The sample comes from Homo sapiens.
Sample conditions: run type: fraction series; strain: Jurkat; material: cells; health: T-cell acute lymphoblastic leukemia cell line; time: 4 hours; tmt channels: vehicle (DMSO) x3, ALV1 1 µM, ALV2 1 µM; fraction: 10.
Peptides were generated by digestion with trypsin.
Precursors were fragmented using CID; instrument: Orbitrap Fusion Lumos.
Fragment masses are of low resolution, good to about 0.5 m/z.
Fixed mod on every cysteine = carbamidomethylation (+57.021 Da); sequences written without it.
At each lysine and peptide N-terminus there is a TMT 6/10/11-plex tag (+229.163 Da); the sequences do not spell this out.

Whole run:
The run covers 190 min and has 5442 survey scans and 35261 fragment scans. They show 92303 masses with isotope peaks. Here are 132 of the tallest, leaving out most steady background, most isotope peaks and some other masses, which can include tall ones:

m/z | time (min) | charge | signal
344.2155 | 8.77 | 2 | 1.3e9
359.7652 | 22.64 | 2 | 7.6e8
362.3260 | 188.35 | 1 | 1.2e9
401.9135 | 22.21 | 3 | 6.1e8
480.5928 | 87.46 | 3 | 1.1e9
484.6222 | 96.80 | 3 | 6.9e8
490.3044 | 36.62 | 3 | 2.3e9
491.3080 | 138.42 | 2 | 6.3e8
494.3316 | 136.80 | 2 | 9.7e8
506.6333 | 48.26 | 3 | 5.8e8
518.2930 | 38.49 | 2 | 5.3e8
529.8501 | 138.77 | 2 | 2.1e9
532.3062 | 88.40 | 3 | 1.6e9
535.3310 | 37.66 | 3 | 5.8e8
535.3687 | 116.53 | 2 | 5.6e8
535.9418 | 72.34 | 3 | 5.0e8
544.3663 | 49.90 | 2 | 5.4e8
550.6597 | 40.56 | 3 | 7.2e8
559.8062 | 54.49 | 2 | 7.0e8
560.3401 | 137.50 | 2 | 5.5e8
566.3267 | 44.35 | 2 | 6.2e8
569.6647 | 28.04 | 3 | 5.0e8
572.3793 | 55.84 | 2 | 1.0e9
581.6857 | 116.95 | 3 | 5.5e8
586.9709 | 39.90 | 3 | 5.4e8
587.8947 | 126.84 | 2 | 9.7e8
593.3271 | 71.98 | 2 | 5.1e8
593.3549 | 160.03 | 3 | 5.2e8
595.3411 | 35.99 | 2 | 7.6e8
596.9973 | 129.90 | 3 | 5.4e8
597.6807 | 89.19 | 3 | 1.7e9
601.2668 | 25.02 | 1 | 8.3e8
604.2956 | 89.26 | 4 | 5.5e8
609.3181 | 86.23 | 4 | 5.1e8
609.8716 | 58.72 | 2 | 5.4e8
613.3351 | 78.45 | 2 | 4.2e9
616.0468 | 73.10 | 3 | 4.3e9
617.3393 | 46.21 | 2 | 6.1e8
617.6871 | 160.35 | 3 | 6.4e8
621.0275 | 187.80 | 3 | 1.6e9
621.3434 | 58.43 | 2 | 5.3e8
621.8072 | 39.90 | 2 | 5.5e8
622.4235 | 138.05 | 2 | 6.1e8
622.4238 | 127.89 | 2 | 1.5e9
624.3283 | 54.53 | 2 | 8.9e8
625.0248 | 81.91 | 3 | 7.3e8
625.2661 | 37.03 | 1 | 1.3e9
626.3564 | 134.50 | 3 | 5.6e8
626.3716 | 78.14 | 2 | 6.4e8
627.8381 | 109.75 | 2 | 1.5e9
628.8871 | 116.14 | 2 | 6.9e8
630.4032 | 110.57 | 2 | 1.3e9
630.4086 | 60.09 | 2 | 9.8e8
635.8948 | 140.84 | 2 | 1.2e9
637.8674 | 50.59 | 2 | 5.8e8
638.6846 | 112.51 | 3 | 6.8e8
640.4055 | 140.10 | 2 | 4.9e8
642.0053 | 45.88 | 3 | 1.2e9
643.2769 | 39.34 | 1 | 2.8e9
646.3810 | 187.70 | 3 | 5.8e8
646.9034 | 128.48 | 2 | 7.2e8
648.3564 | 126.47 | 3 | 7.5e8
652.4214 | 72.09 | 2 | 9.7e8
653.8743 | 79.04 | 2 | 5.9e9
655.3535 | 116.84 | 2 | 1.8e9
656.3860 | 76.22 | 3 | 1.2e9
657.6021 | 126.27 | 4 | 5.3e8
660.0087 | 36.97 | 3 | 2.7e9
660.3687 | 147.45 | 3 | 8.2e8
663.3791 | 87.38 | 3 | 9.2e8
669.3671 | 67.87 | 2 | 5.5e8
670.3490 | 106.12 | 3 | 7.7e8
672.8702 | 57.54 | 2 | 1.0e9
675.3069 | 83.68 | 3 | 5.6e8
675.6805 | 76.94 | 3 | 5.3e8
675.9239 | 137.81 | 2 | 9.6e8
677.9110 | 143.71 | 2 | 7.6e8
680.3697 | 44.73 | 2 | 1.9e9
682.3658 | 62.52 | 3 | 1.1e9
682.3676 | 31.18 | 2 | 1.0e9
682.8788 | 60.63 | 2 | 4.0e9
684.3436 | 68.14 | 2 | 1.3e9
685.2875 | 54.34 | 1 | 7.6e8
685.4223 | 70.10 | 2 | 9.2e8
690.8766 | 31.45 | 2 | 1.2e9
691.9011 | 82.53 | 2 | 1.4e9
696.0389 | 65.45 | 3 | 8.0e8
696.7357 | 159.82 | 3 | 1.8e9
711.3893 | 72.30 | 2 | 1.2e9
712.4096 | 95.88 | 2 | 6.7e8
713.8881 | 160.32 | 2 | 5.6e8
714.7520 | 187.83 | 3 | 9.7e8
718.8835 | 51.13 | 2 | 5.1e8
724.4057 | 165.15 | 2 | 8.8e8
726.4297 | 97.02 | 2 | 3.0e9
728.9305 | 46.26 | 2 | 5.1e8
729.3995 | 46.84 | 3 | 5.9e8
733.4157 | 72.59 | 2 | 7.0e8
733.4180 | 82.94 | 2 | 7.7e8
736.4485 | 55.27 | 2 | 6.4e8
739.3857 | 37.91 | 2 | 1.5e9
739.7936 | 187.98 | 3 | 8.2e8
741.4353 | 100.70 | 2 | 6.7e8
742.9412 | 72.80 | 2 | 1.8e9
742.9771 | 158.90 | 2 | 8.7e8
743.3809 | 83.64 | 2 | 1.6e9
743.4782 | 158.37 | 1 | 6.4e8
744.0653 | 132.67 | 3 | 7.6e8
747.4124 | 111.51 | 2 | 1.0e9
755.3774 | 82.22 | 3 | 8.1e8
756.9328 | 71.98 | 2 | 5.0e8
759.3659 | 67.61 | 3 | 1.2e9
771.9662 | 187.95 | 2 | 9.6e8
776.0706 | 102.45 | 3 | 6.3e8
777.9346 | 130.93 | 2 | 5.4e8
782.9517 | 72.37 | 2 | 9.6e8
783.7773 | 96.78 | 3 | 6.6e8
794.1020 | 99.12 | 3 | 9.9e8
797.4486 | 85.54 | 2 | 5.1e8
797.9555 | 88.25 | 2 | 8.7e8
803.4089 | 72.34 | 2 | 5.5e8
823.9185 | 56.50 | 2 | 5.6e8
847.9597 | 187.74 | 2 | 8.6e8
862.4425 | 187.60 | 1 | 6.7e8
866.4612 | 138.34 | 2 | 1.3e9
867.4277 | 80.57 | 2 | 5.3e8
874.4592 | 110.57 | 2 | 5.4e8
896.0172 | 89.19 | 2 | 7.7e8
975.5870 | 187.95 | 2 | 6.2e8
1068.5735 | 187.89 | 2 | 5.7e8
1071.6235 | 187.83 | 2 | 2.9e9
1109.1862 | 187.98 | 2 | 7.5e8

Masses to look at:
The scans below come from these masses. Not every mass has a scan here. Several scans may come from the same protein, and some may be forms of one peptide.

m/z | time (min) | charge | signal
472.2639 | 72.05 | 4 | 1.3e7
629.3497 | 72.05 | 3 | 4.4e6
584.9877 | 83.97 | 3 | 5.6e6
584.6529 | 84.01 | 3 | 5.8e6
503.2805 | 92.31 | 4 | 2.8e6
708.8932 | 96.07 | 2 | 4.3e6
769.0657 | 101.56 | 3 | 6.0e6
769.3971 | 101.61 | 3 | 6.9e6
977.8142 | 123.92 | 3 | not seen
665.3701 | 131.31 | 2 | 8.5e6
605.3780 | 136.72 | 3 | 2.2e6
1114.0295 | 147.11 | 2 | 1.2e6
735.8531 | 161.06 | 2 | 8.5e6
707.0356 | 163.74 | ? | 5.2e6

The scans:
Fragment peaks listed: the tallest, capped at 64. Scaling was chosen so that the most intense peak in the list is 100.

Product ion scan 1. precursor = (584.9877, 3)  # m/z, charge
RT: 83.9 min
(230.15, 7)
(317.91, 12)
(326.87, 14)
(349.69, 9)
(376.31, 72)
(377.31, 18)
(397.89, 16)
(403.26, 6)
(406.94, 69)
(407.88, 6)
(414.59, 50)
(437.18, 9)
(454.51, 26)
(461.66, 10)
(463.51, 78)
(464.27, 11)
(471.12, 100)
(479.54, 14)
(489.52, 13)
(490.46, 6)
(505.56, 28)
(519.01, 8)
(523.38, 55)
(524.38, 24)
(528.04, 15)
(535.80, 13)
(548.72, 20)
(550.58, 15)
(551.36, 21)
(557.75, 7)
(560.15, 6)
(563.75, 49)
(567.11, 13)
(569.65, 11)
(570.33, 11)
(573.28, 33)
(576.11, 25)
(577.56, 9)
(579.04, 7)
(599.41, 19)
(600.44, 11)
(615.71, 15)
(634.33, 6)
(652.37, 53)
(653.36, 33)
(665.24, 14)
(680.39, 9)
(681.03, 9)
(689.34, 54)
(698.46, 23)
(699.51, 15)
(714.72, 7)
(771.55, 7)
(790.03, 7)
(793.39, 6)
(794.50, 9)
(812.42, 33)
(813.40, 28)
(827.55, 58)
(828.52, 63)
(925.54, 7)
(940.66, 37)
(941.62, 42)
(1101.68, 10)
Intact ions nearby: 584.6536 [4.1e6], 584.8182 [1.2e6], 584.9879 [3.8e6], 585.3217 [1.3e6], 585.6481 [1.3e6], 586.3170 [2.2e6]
Proposed sequence: QLQVELCEM(ox)K via the M+1 peak
Est. probability: 0.99
Marked peaks:
y3++: 326.87
y1+: 376.31
y1+ isotope: 377.31
y4++: 406.94
b5++: 414.59
y5++: 463.51
b6++: 471.12
y6-H2O++: 519.01
y2+: 523.38
y2+ isotope: 524.38
y6++: 528.04
y7++: 577.56
b3+: 599.41
y3-H2O+: 634.33
y3+: 652.37
b9++: 689.34
b4+: 698.46
y4-H2O+: 794.50
y4+: 812.42
b5+: 827.55
y5+: 925.54
b6+: 940.66

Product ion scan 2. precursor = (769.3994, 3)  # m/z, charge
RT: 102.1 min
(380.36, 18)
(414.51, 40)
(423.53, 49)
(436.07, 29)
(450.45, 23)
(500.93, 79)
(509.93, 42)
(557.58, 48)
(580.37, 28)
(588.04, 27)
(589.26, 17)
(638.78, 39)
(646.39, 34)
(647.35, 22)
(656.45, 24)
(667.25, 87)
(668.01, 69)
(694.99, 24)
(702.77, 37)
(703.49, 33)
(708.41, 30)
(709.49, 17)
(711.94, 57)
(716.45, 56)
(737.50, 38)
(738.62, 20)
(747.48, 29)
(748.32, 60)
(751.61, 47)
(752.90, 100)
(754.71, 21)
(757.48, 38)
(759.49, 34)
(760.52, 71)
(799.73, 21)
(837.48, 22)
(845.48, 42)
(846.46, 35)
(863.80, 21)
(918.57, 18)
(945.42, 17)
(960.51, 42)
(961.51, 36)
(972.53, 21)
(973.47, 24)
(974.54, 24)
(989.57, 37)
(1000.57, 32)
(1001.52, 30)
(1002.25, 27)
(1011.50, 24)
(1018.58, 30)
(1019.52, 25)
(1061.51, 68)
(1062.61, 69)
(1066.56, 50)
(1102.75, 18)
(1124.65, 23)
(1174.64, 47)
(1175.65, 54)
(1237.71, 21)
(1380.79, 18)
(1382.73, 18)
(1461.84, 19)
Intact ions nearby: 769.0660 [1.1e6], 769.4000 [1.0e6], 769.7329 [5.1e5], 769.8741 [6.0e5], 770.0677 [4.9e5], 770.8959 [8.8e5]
Proposed sequence: CQQLSATILTDHQYLER via the M+1 peak
Est. probability: 0.95
Marked peaks:
b4++: 380.36
b8-H2O++: 557.58
y4+: 580.37
y9++: 588.04
b3+: 646.39
y11++: 694.99
y5+: 708.41
y5+ isotope: 709.49
b4+: 759.49
b12++: 799.73
y6+: 845.48
b13++: 863.80
b14++: 945.42
y7+: 960.51
b7-H2O+: 1000.57
b7+: 1018.58
y8+: 1061.51
y9+: 1174.64

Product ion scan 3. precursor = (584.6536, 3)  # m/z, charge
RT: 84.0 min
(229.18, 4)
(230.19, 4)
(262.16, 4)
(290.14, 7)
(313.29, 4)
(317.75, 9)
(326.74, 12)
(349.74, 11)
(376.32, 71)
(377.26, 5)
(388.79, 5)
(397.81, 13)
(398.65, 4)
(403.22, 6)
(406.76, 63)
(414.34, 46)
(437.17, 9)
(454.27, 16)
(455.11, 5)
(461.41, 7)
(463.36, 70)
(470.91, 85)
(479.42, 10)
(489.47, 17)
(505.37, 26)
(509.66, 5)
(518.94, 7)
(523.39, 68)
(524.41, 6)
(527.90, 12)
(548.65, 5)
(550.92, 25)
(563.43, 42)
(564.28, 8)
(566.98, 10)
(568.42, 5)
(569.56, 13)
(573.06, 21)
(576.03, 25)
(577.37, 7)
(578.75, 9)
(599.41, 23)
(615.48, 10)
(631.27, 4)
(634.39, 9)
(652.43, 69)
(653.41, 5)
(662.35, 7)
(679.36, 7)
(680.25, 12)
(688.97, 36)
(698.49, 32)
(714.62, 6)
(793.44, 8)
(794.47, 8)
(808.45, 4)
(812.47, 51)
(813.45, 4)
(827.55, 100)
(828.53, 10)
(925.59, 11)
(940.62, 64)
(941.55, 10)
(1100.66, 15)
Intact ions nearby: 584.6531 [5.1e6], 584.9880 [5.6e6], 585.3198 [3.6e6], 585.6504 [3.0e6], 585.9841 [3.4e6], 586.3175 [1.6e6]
Proposed sequence: QLQVELCEM(ox)K
Est. probability: 0.99
Marked peaks:
y2++: 262.16
y3++: 326.74
b4++: 349.74
y1+: 376.32
y1+ isotope: 377.26
y4++: 406.76
b5++: 414.34
y5-H2O++ or b2-NH3+: 454.27
y5++: 463.36
b6++: 470.91
y2-H2O+: 505.37
y6-H2O++: 518.94
y2+: 523.39
y2+ isotope: 524.41
y6++: 527.90
b7++: 550.92
y7-H2O++: 568.42
y7++: 577.37
precursor-H2O+++: 578.75
b3+: 599.41
b8++: 615.48
y3-H2O+: 634.39
y3+: 652.43
y3+ isotope: 653.41
b9++: 688.97
b4+: 698.49
y4-H2O+: 794.47
y4+: 812.47
y4+ isotope: 813.45
b5+: 827.55
b5+ isotope: 828.53
y5+: 925.59
b6+: 940.62
b6+ isotope: 941.55
b7+: 1100.66

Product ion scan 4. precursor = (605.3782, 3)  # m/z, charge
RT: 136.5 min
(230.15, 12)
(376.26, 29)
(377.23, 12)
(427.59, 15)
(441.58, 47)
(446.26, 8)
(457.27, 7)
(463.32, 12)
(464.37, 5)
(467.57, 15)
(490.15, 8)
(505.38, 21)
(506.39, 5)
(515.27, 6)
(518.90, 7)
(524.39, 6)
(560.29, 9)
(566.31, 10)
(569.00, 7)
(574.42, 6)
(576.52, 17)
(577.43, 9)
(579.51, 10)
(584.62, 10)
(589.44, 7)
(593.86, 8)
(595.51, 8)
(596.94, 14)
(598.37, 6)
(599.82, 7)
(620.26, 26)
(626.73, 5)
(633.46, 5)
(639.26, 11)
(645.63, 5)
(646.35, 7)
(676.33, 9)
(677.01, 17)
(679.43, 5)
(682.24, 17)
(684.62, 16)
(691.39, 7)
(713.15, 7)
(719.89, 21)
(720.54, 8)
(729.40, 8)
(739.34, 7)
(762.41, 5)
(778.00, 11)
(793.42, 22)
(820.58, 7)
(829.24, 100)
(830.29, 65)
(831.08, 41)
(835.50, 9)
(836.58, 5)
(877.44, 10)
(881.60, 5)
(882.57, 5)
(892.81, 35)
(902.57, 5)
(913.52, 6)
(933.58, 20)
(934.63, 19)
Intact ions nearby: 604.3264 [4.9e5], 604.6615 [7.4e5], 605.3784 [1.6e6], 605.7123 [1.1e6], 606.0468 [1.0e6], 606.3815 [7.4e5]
Proposed sequence: FFKPPYLSK
Est. probability: 0.99
Marked peaks:
y1+: 376.26
b3++: 441.58
y2-NH3+: 446.26
y2+: 463.32
y2+ isotope: 464.37
y6++: 467.57
b4++: 490.15
b2+: 524.39
y3+: 576.52
b7++: 676.33
b8++ or y8++: 719.89
b3+: 881.60
y6+: 933.58

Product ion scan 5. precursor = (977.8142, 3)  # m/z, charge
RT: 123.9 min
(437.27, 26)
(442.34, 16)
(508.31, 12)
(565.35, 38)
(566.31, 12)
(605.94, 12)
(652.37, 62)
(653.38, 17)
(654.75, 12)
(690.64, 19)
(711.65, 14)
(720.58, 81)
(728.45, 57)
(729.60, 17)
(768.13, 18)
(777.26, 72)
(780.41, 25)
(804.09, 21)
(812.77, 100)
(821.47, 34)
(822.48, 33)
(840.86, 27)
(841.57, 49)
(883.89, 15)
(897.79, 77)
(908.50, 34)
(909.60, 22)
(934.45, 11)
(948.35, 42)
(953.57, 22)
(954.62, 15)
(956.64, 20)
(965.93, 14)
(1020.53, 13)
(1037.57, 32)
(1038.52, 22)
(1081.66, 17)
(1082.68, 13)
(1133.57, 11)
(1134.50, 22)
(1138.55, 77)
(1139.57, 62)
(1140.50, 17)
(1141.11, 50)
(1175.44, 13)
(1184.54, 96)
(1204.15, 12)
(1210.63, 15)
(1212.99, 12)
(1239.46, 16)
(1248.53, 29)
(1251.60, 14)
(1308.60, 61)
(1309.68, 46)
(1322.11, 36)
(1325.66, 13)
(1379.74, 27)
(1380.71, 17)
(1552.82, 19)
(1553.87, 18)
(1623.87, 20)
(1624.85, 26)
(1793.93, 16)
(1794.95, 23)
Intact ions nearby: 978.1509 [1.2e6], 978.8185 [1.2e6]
Proposed sequence: VLN(deam)GNPQQEDGGLAGITEQQSGAFDR
Est. probability: 0.75
Other contenders: VLNGN(deam)PQQEDGGLAGITEQQSGAFDR, 0.15
The site of the modification is ambiguous.
Marked peaks (top candidate):
y3+: 437.27
b2+: 442.34
y4+: 508.31
y5+: 565.35
y5+ isotope: 566.31
b9++: 605.94
y6+: 652.37
y6+ isotope: 653.38
y13++: 690.64
b12++: 720.58
b5+: 728.45
b5+ isotope: 729.60
b13-H2O++: 768.13
b13++: 777.26
y7+: 780.41
y16++: 804.09
b14++: 812.77
b15++: 840.86
b16++: 897.79
y8+: 908.50
y8+ isotope: 909.60
b17++: 948.35
b7+: 953.57
b7+ isotope: 954.62
y9-NH3+: 1020.53
y9+: 1037.57
y9+ isotope: 1038.52
b8+: 1081.66
b8+ isotope: 1082.68
y10+: 1138.55
y10+ isotope: 1139.57
b21++: 1184.54
b9+: 1210.63
b22++: 1212.99
b23++: 1248.53
y11+: 1251.60
y12+: 1308.60
y12+ isotope: 1309.68
b24++: 1322.11
b10+: 1325.66
y13+: 1379.74
y13+ isotope: 1380.71
b13+: 1552.82
b13+ isotope: 1553.87
b14+: 1623.87
b16+: 1793.93

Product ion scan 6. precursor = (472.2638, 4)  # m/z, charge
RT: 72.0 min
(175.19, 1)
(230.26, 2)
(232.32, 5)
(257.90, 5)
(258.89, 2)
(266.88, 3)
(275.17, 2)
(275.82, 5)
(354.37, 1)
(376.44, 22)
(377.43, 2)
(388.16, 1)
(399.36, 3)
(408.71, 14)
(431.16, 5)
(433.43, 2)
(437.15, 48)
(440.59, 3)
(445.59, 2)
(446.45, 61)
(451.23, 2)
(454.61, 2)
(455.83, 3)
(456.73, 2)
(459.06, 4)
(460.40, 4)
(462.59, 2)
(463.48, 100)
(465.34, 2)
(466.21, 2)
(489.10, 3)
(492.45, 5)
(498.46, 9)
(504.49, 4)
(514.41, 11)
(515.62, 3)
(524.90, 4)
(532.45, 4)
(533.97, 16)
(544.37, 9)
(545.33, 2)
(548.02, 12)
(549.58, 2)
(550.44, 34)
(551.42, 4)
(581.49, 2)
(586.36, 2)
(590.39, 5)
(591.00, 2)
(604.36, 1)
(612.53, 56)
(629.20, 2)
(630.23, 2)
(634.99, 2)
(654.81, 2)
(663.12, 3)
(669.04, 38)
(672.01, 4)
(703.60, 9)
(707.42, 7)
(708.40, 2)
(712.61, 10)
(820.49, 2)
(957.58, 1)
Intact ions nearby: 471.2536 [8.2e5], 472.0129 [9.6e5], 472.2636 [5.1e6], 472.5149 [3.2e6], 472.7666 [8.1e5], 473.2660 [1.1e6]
Proposed sequence: WQYLHHELSSK
Est. probability: 0.99
Marked peaks:
y2++: 232.32
y3++: 275.82
y1+: 376.44
y1+ isotope: 377.43
b7+++: 408.71
b8+++: 446.45
y2+: 463.48
b10-H2O+++: 498.46
y7-H2O++: 524.90
y3-H2O+: 532.45
y7++: 533.97
b2+: 544.37
b2+ isotope: 545.33
b6++: 548.02
y3+: 550.44
y3+ isotope: 551.42
y8-H2O++: 581.49
y8++: 590.39
b7++: 612.53
b8++: 669.04
y9++: 672.01
b9-H2O++: 703.60
b3+: 707.42
b3+ isotope: 708.40
b9++: 712.61
b5+: 957.58

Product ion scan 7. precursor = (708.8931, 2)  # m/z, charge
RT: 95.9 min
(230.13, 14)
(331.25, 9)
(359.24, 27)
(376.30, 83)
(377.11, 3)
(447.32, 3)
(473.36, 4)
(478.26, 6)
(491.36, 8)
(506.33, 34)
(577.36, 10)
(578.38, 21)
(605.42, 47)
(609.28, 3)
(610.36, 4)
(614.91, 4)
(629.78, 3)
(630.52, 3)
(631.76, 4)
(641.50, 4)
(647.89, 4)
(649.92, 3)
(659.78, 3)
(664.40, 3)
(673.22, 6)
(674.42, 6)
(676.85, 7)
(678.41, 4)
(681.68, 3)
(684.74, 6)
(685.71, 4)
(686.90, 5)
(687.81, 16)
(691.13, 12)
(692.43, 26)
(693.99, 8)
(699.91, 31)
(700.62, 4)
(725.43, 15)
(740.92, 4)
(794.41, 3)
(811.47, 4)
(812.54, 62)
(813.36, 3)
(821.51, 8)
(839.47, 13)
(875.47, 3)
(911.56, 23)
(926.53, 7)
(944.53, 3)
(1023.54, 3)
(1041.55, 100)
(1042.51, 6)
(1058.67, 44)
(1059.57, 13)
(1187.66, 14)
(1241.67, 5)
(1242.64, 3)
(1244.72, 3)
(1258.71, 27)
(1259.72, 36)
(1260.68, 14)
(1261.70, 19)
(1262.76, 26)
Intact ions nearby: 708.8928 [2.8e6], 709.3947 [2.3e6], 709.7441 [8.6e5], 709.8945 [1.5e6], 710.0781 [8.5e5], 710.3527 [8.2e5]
Proposed sequence: EFVSFSDK
Est. probability: 0.99
Marked peaks:
a1+: 331.25
b1+: 359.24
y1+: 376.30
y1+ isotope: 377.11
y2-H2O+: 473.36
a2+: 478.26
y2+: 491.36
b2+: 506.33
a3+: 577.36
y3+: 578.38
b3+: 605.42
a4+: 664.40
b4+: 692.43
precursor-H2O++: 699.91
y4+: 725.43
y5-H2O+: 794.41
a5+: 811.47
y5+: 812.54
y5+ isotope: 813.36
b5-H2O+: 821.51
b5+: 839.47
y6+: 911.56
b6+: 926.53
b7-H2O+: 1023.54
b7+: 1041.55
b7+ isotope: 1042.51
y7+: 1058.67
y7+ isotope: 1059.57

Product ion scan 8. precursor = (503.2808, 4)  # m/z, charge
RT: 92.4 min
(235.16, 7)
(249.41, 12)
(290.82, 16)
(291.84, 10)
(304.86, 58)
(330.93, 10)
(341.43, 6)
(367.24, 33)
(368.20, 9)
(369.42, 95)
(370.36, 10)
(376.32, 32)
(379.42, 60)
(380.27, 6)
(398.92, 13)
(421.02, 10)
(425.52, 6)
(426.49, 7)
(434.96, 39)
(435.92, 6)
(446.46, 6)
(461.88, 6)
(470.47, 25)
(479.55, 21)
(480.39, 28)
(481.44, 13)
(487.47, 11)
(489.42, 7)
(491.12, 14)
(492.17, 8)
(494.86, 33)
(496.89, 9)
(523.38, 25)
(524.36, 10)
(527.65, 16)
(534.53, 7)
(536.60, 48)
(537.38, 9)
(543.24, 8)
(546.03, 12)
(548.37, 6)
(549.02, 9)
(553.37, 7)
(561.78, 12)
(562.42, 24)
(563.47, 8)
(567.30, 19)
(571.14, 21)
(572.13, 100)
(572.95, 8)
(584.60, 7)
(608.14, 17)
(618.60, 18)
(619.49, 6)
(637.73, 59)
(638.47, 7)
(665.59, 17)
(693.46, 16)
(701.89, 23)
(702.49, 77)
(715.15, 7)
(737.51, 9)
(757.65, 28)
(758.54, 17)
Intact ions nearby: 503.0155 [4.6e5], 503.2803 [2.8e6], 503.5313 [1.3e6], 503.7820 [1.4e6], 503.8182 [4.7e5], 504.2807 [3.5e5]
Proposed sequence: HLQEMANSLPHFK
Est. probability: 0.99
Marked peaks:
b3++: 304.86
y3++: 330.93
b1+: 367.24
b1+ isotope: 368.20
b4++: 369.42
y1+: 376.32
y4++: 379.42
b5++: 434.96
b6++ or y6-H2O++: 470.47
y6++: 479.55
b2+: 480.39
y2+: 523.38
y2+ isotope: 524.36
y7++: 536.60
y8++: 572.13
y9++: 637.73
y10++: 701.89
b4+: 737.51

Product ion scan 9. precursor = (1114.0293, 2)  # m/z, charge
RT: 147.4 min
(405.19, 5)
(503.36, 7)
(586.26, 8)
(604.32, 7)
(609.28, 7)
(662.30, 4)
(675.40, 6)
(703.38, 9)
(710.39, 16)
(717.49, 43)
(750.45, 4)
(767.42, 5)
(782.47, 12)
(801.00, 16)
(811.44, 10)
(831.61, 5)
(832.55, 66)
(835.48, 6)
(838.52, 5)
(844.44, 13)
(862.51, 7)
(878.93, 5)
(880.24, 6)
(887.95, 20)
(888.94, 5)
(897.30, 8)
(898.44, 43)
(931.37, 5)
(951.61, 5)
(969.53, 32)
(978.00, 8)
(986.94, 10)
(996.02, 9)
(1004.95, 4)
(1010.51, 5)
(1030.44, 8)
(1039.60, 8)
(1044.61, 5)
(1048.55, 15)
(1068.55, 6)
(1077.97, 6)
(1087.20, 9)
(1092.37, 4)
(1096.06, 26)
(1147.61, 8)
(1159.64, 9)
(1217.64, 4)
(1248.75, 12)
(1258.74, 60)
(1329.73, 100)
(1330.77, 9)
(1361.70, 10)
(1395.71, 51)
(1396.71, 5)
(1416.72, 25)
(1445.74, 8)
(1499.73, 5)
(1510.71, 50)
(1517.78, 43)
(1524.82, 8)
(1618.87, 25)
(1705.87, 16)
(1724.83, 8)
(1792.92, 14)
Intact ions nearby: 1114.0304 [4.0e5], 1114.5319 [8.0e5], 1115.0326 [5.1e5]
Proposed sequence: LCTLDPDDVASTTSSSESL
Est. probability: 0.99
Marked peaks:
b2+: 503.36
b3-H2O+: 586.26
b3+: 604.32
y6+: 609.28
y7+: 710.39
b4+: 717.49
y8+: 811.44
b5+: 832.55
y9+: 898.44
y10-H2O+: 951.61
y10+: 969.53
b7+: 1044.61
y11+: 1068.55
b8+: 1159.64
b9+: 1258.74
b10+: 1329.73
b10+ isotope: 1330.77
y14+: 1395.71
y14+ isotope: 1396.71
b11+: 1416.72
b12-H2O+: 1499.73
y15+: 1510.71
b12+: 1517.78
b13+: 1618.87
b14+: 1705.87
y17+: 1724.83
b15+: 1792.92

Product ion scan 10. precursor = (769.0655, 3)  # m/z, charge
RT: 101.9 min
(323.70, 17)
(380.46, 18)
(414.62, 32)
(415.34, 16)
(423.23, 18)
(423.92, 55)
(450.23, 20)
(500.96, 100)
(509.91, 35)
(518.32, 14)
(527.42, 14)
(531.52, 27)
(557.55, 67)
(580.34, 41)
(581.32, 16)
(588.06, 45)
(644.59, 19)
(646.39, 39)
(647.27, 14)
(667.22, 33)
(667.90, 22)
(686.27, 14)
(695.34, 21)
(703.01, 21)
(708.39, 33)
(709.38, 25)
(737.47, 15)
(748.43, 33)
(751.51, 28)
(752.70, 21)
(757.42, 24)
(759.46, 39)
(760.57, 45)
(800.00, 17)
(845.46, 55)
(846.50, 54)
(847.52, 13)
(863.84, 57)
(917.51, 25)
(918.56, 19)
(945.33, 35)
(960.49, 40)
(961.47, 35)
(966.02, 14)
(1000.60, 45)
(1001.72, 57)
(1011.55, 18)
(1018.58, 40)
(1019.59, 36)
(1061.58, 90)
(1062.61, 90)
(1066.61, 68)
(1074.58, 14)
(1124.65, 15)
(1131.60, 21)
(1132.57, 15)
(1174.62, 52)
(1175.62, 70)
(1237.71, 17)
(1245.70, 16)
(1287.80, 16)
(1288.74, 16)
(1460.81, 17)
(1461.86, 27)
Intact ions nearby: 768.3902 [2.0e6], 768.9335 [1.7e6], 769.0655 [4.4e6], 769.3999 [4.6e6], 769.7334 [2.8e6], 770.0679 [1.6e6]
Proposed sequence: CQQLSATILTDHQYLER
Est. probability: 0.99
Marked peaks:
b3++: 323.70
b4++: 380.46
y6++: 423.23
b2+: 518.32
y8++: 531.52
b8-H2O++: 557.55
y4+: 580.34
y4+ isotope: 581.32
y9++: 588.06
y10++: 644.59
b3+: 646.39
b3+ isotope: 647.27
y11++: 695.34
y5+: 708.39
b4+: 759.46
y6+: 845.46
b13++: 863.84
b6+: 917.51
b14++: 945.33
y7+: 960.49
b15++: 1001.72
b7+: 1018.58
y8+: 1061.58
b8+: 1131.60
b8+ isotope: 1132.57
y9+: 1174.62
y10+: 1287.80
y10+ isotope: 1288.74
b11+: 1460.81

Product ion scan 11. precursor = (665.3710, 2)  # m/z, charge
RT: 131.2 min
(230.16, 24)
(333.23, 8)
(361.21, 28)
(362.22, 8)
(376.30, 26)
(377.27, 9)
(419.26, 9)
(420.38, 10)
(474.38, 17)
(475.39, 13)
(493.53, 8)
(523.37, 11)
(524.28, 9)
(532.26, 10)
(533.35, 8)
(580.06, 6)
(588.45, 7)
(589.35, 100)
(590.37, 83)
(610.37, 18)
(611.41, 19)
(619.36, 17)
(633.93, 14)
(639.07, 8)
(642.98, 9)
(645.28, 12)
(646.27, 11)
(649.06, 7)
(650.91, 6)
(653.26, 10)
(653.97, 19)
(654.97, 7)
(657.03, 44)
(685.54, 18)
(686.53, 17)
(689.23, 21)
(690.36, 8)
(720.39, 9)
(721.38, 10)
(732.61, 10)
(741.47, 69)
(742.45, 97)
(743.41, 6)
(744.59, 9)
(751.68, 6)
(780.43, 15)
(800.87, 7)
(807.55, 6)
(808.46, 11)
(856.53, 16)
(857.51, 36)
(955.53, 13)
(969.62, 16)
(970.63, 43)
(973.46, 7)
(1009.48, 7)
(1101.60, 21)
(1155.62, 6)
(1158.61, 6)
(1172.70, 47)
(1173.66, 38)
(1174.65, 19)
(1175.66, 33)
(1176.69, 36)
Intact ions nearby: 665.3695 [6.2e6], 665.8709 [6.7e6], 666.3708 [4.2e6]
Proposed sequence: MLDMSFK
Est. probability: 0.99
Marked peaks:
a1+: 333.23
b1+: 361.21
b1+ isotope: 362.22
y1+: 376.30
y1+ isotope: 377.27
b2+: 474.38
y2+: 523.37
b3+: 589.35
y3+: 610.37
b4+: 720.39
y4+: 741.47
b5+: 807.55
y5+: 856.53
y6+: 969.62

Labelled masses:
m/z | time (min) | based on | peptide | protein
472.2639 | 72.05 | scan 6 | WQYLHHELSSK | SYNE2
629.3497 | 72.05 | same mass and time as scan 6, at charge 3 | WQYLHHELSSK | SYNE2
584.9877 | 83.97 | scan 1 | QLQVELCEM(ox)K via the M+1 peak | GOLGB1
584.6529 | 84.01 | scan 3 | QLQVELCEM(ox)K | GOLGB1
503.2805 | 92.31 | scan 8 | HLQEMANSLPHFK | SYNE2
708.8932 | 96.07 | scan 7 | EFVSFSDK | SYNE2
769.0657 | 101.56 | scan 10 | CQQLSATILTDHQYLER | POT1
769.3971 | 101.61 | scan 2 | CQQLSATILTDHQYLER via the M+1 peak | POT1
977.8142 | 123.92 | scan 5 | VLN(deam)GNPQQEDGGLAGITEQQSGAFDR (site uncertain) | SYNE2
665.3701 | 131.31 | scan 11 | MLDMSFK | SYNE2
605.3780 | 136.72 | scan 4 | FFKPPYLSK | POT1
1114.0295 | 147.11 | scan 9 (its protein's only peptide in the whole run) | LCTLDPDDVASTTSSSESL | PIM3 (rests on one peptide)
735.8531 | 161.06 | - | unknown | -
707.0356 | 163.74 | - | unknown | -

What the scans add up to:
- Scans 2, 4 and 10: 2 peptides of Protection of telomeres protein 1 (POT1, Q9NUX5). These scans cover residues 31-39 and 329-345 of its 634 residues.
- Scans 5, 6, 7, 8 and 11: 5 peptides of Nesprin-2 (SYNE2, Q8WXH0). These scans cover residues 1383-1389, 1486-1498, 2271-2278, 4452-4462 and 6509-6534 of its 6885 residues.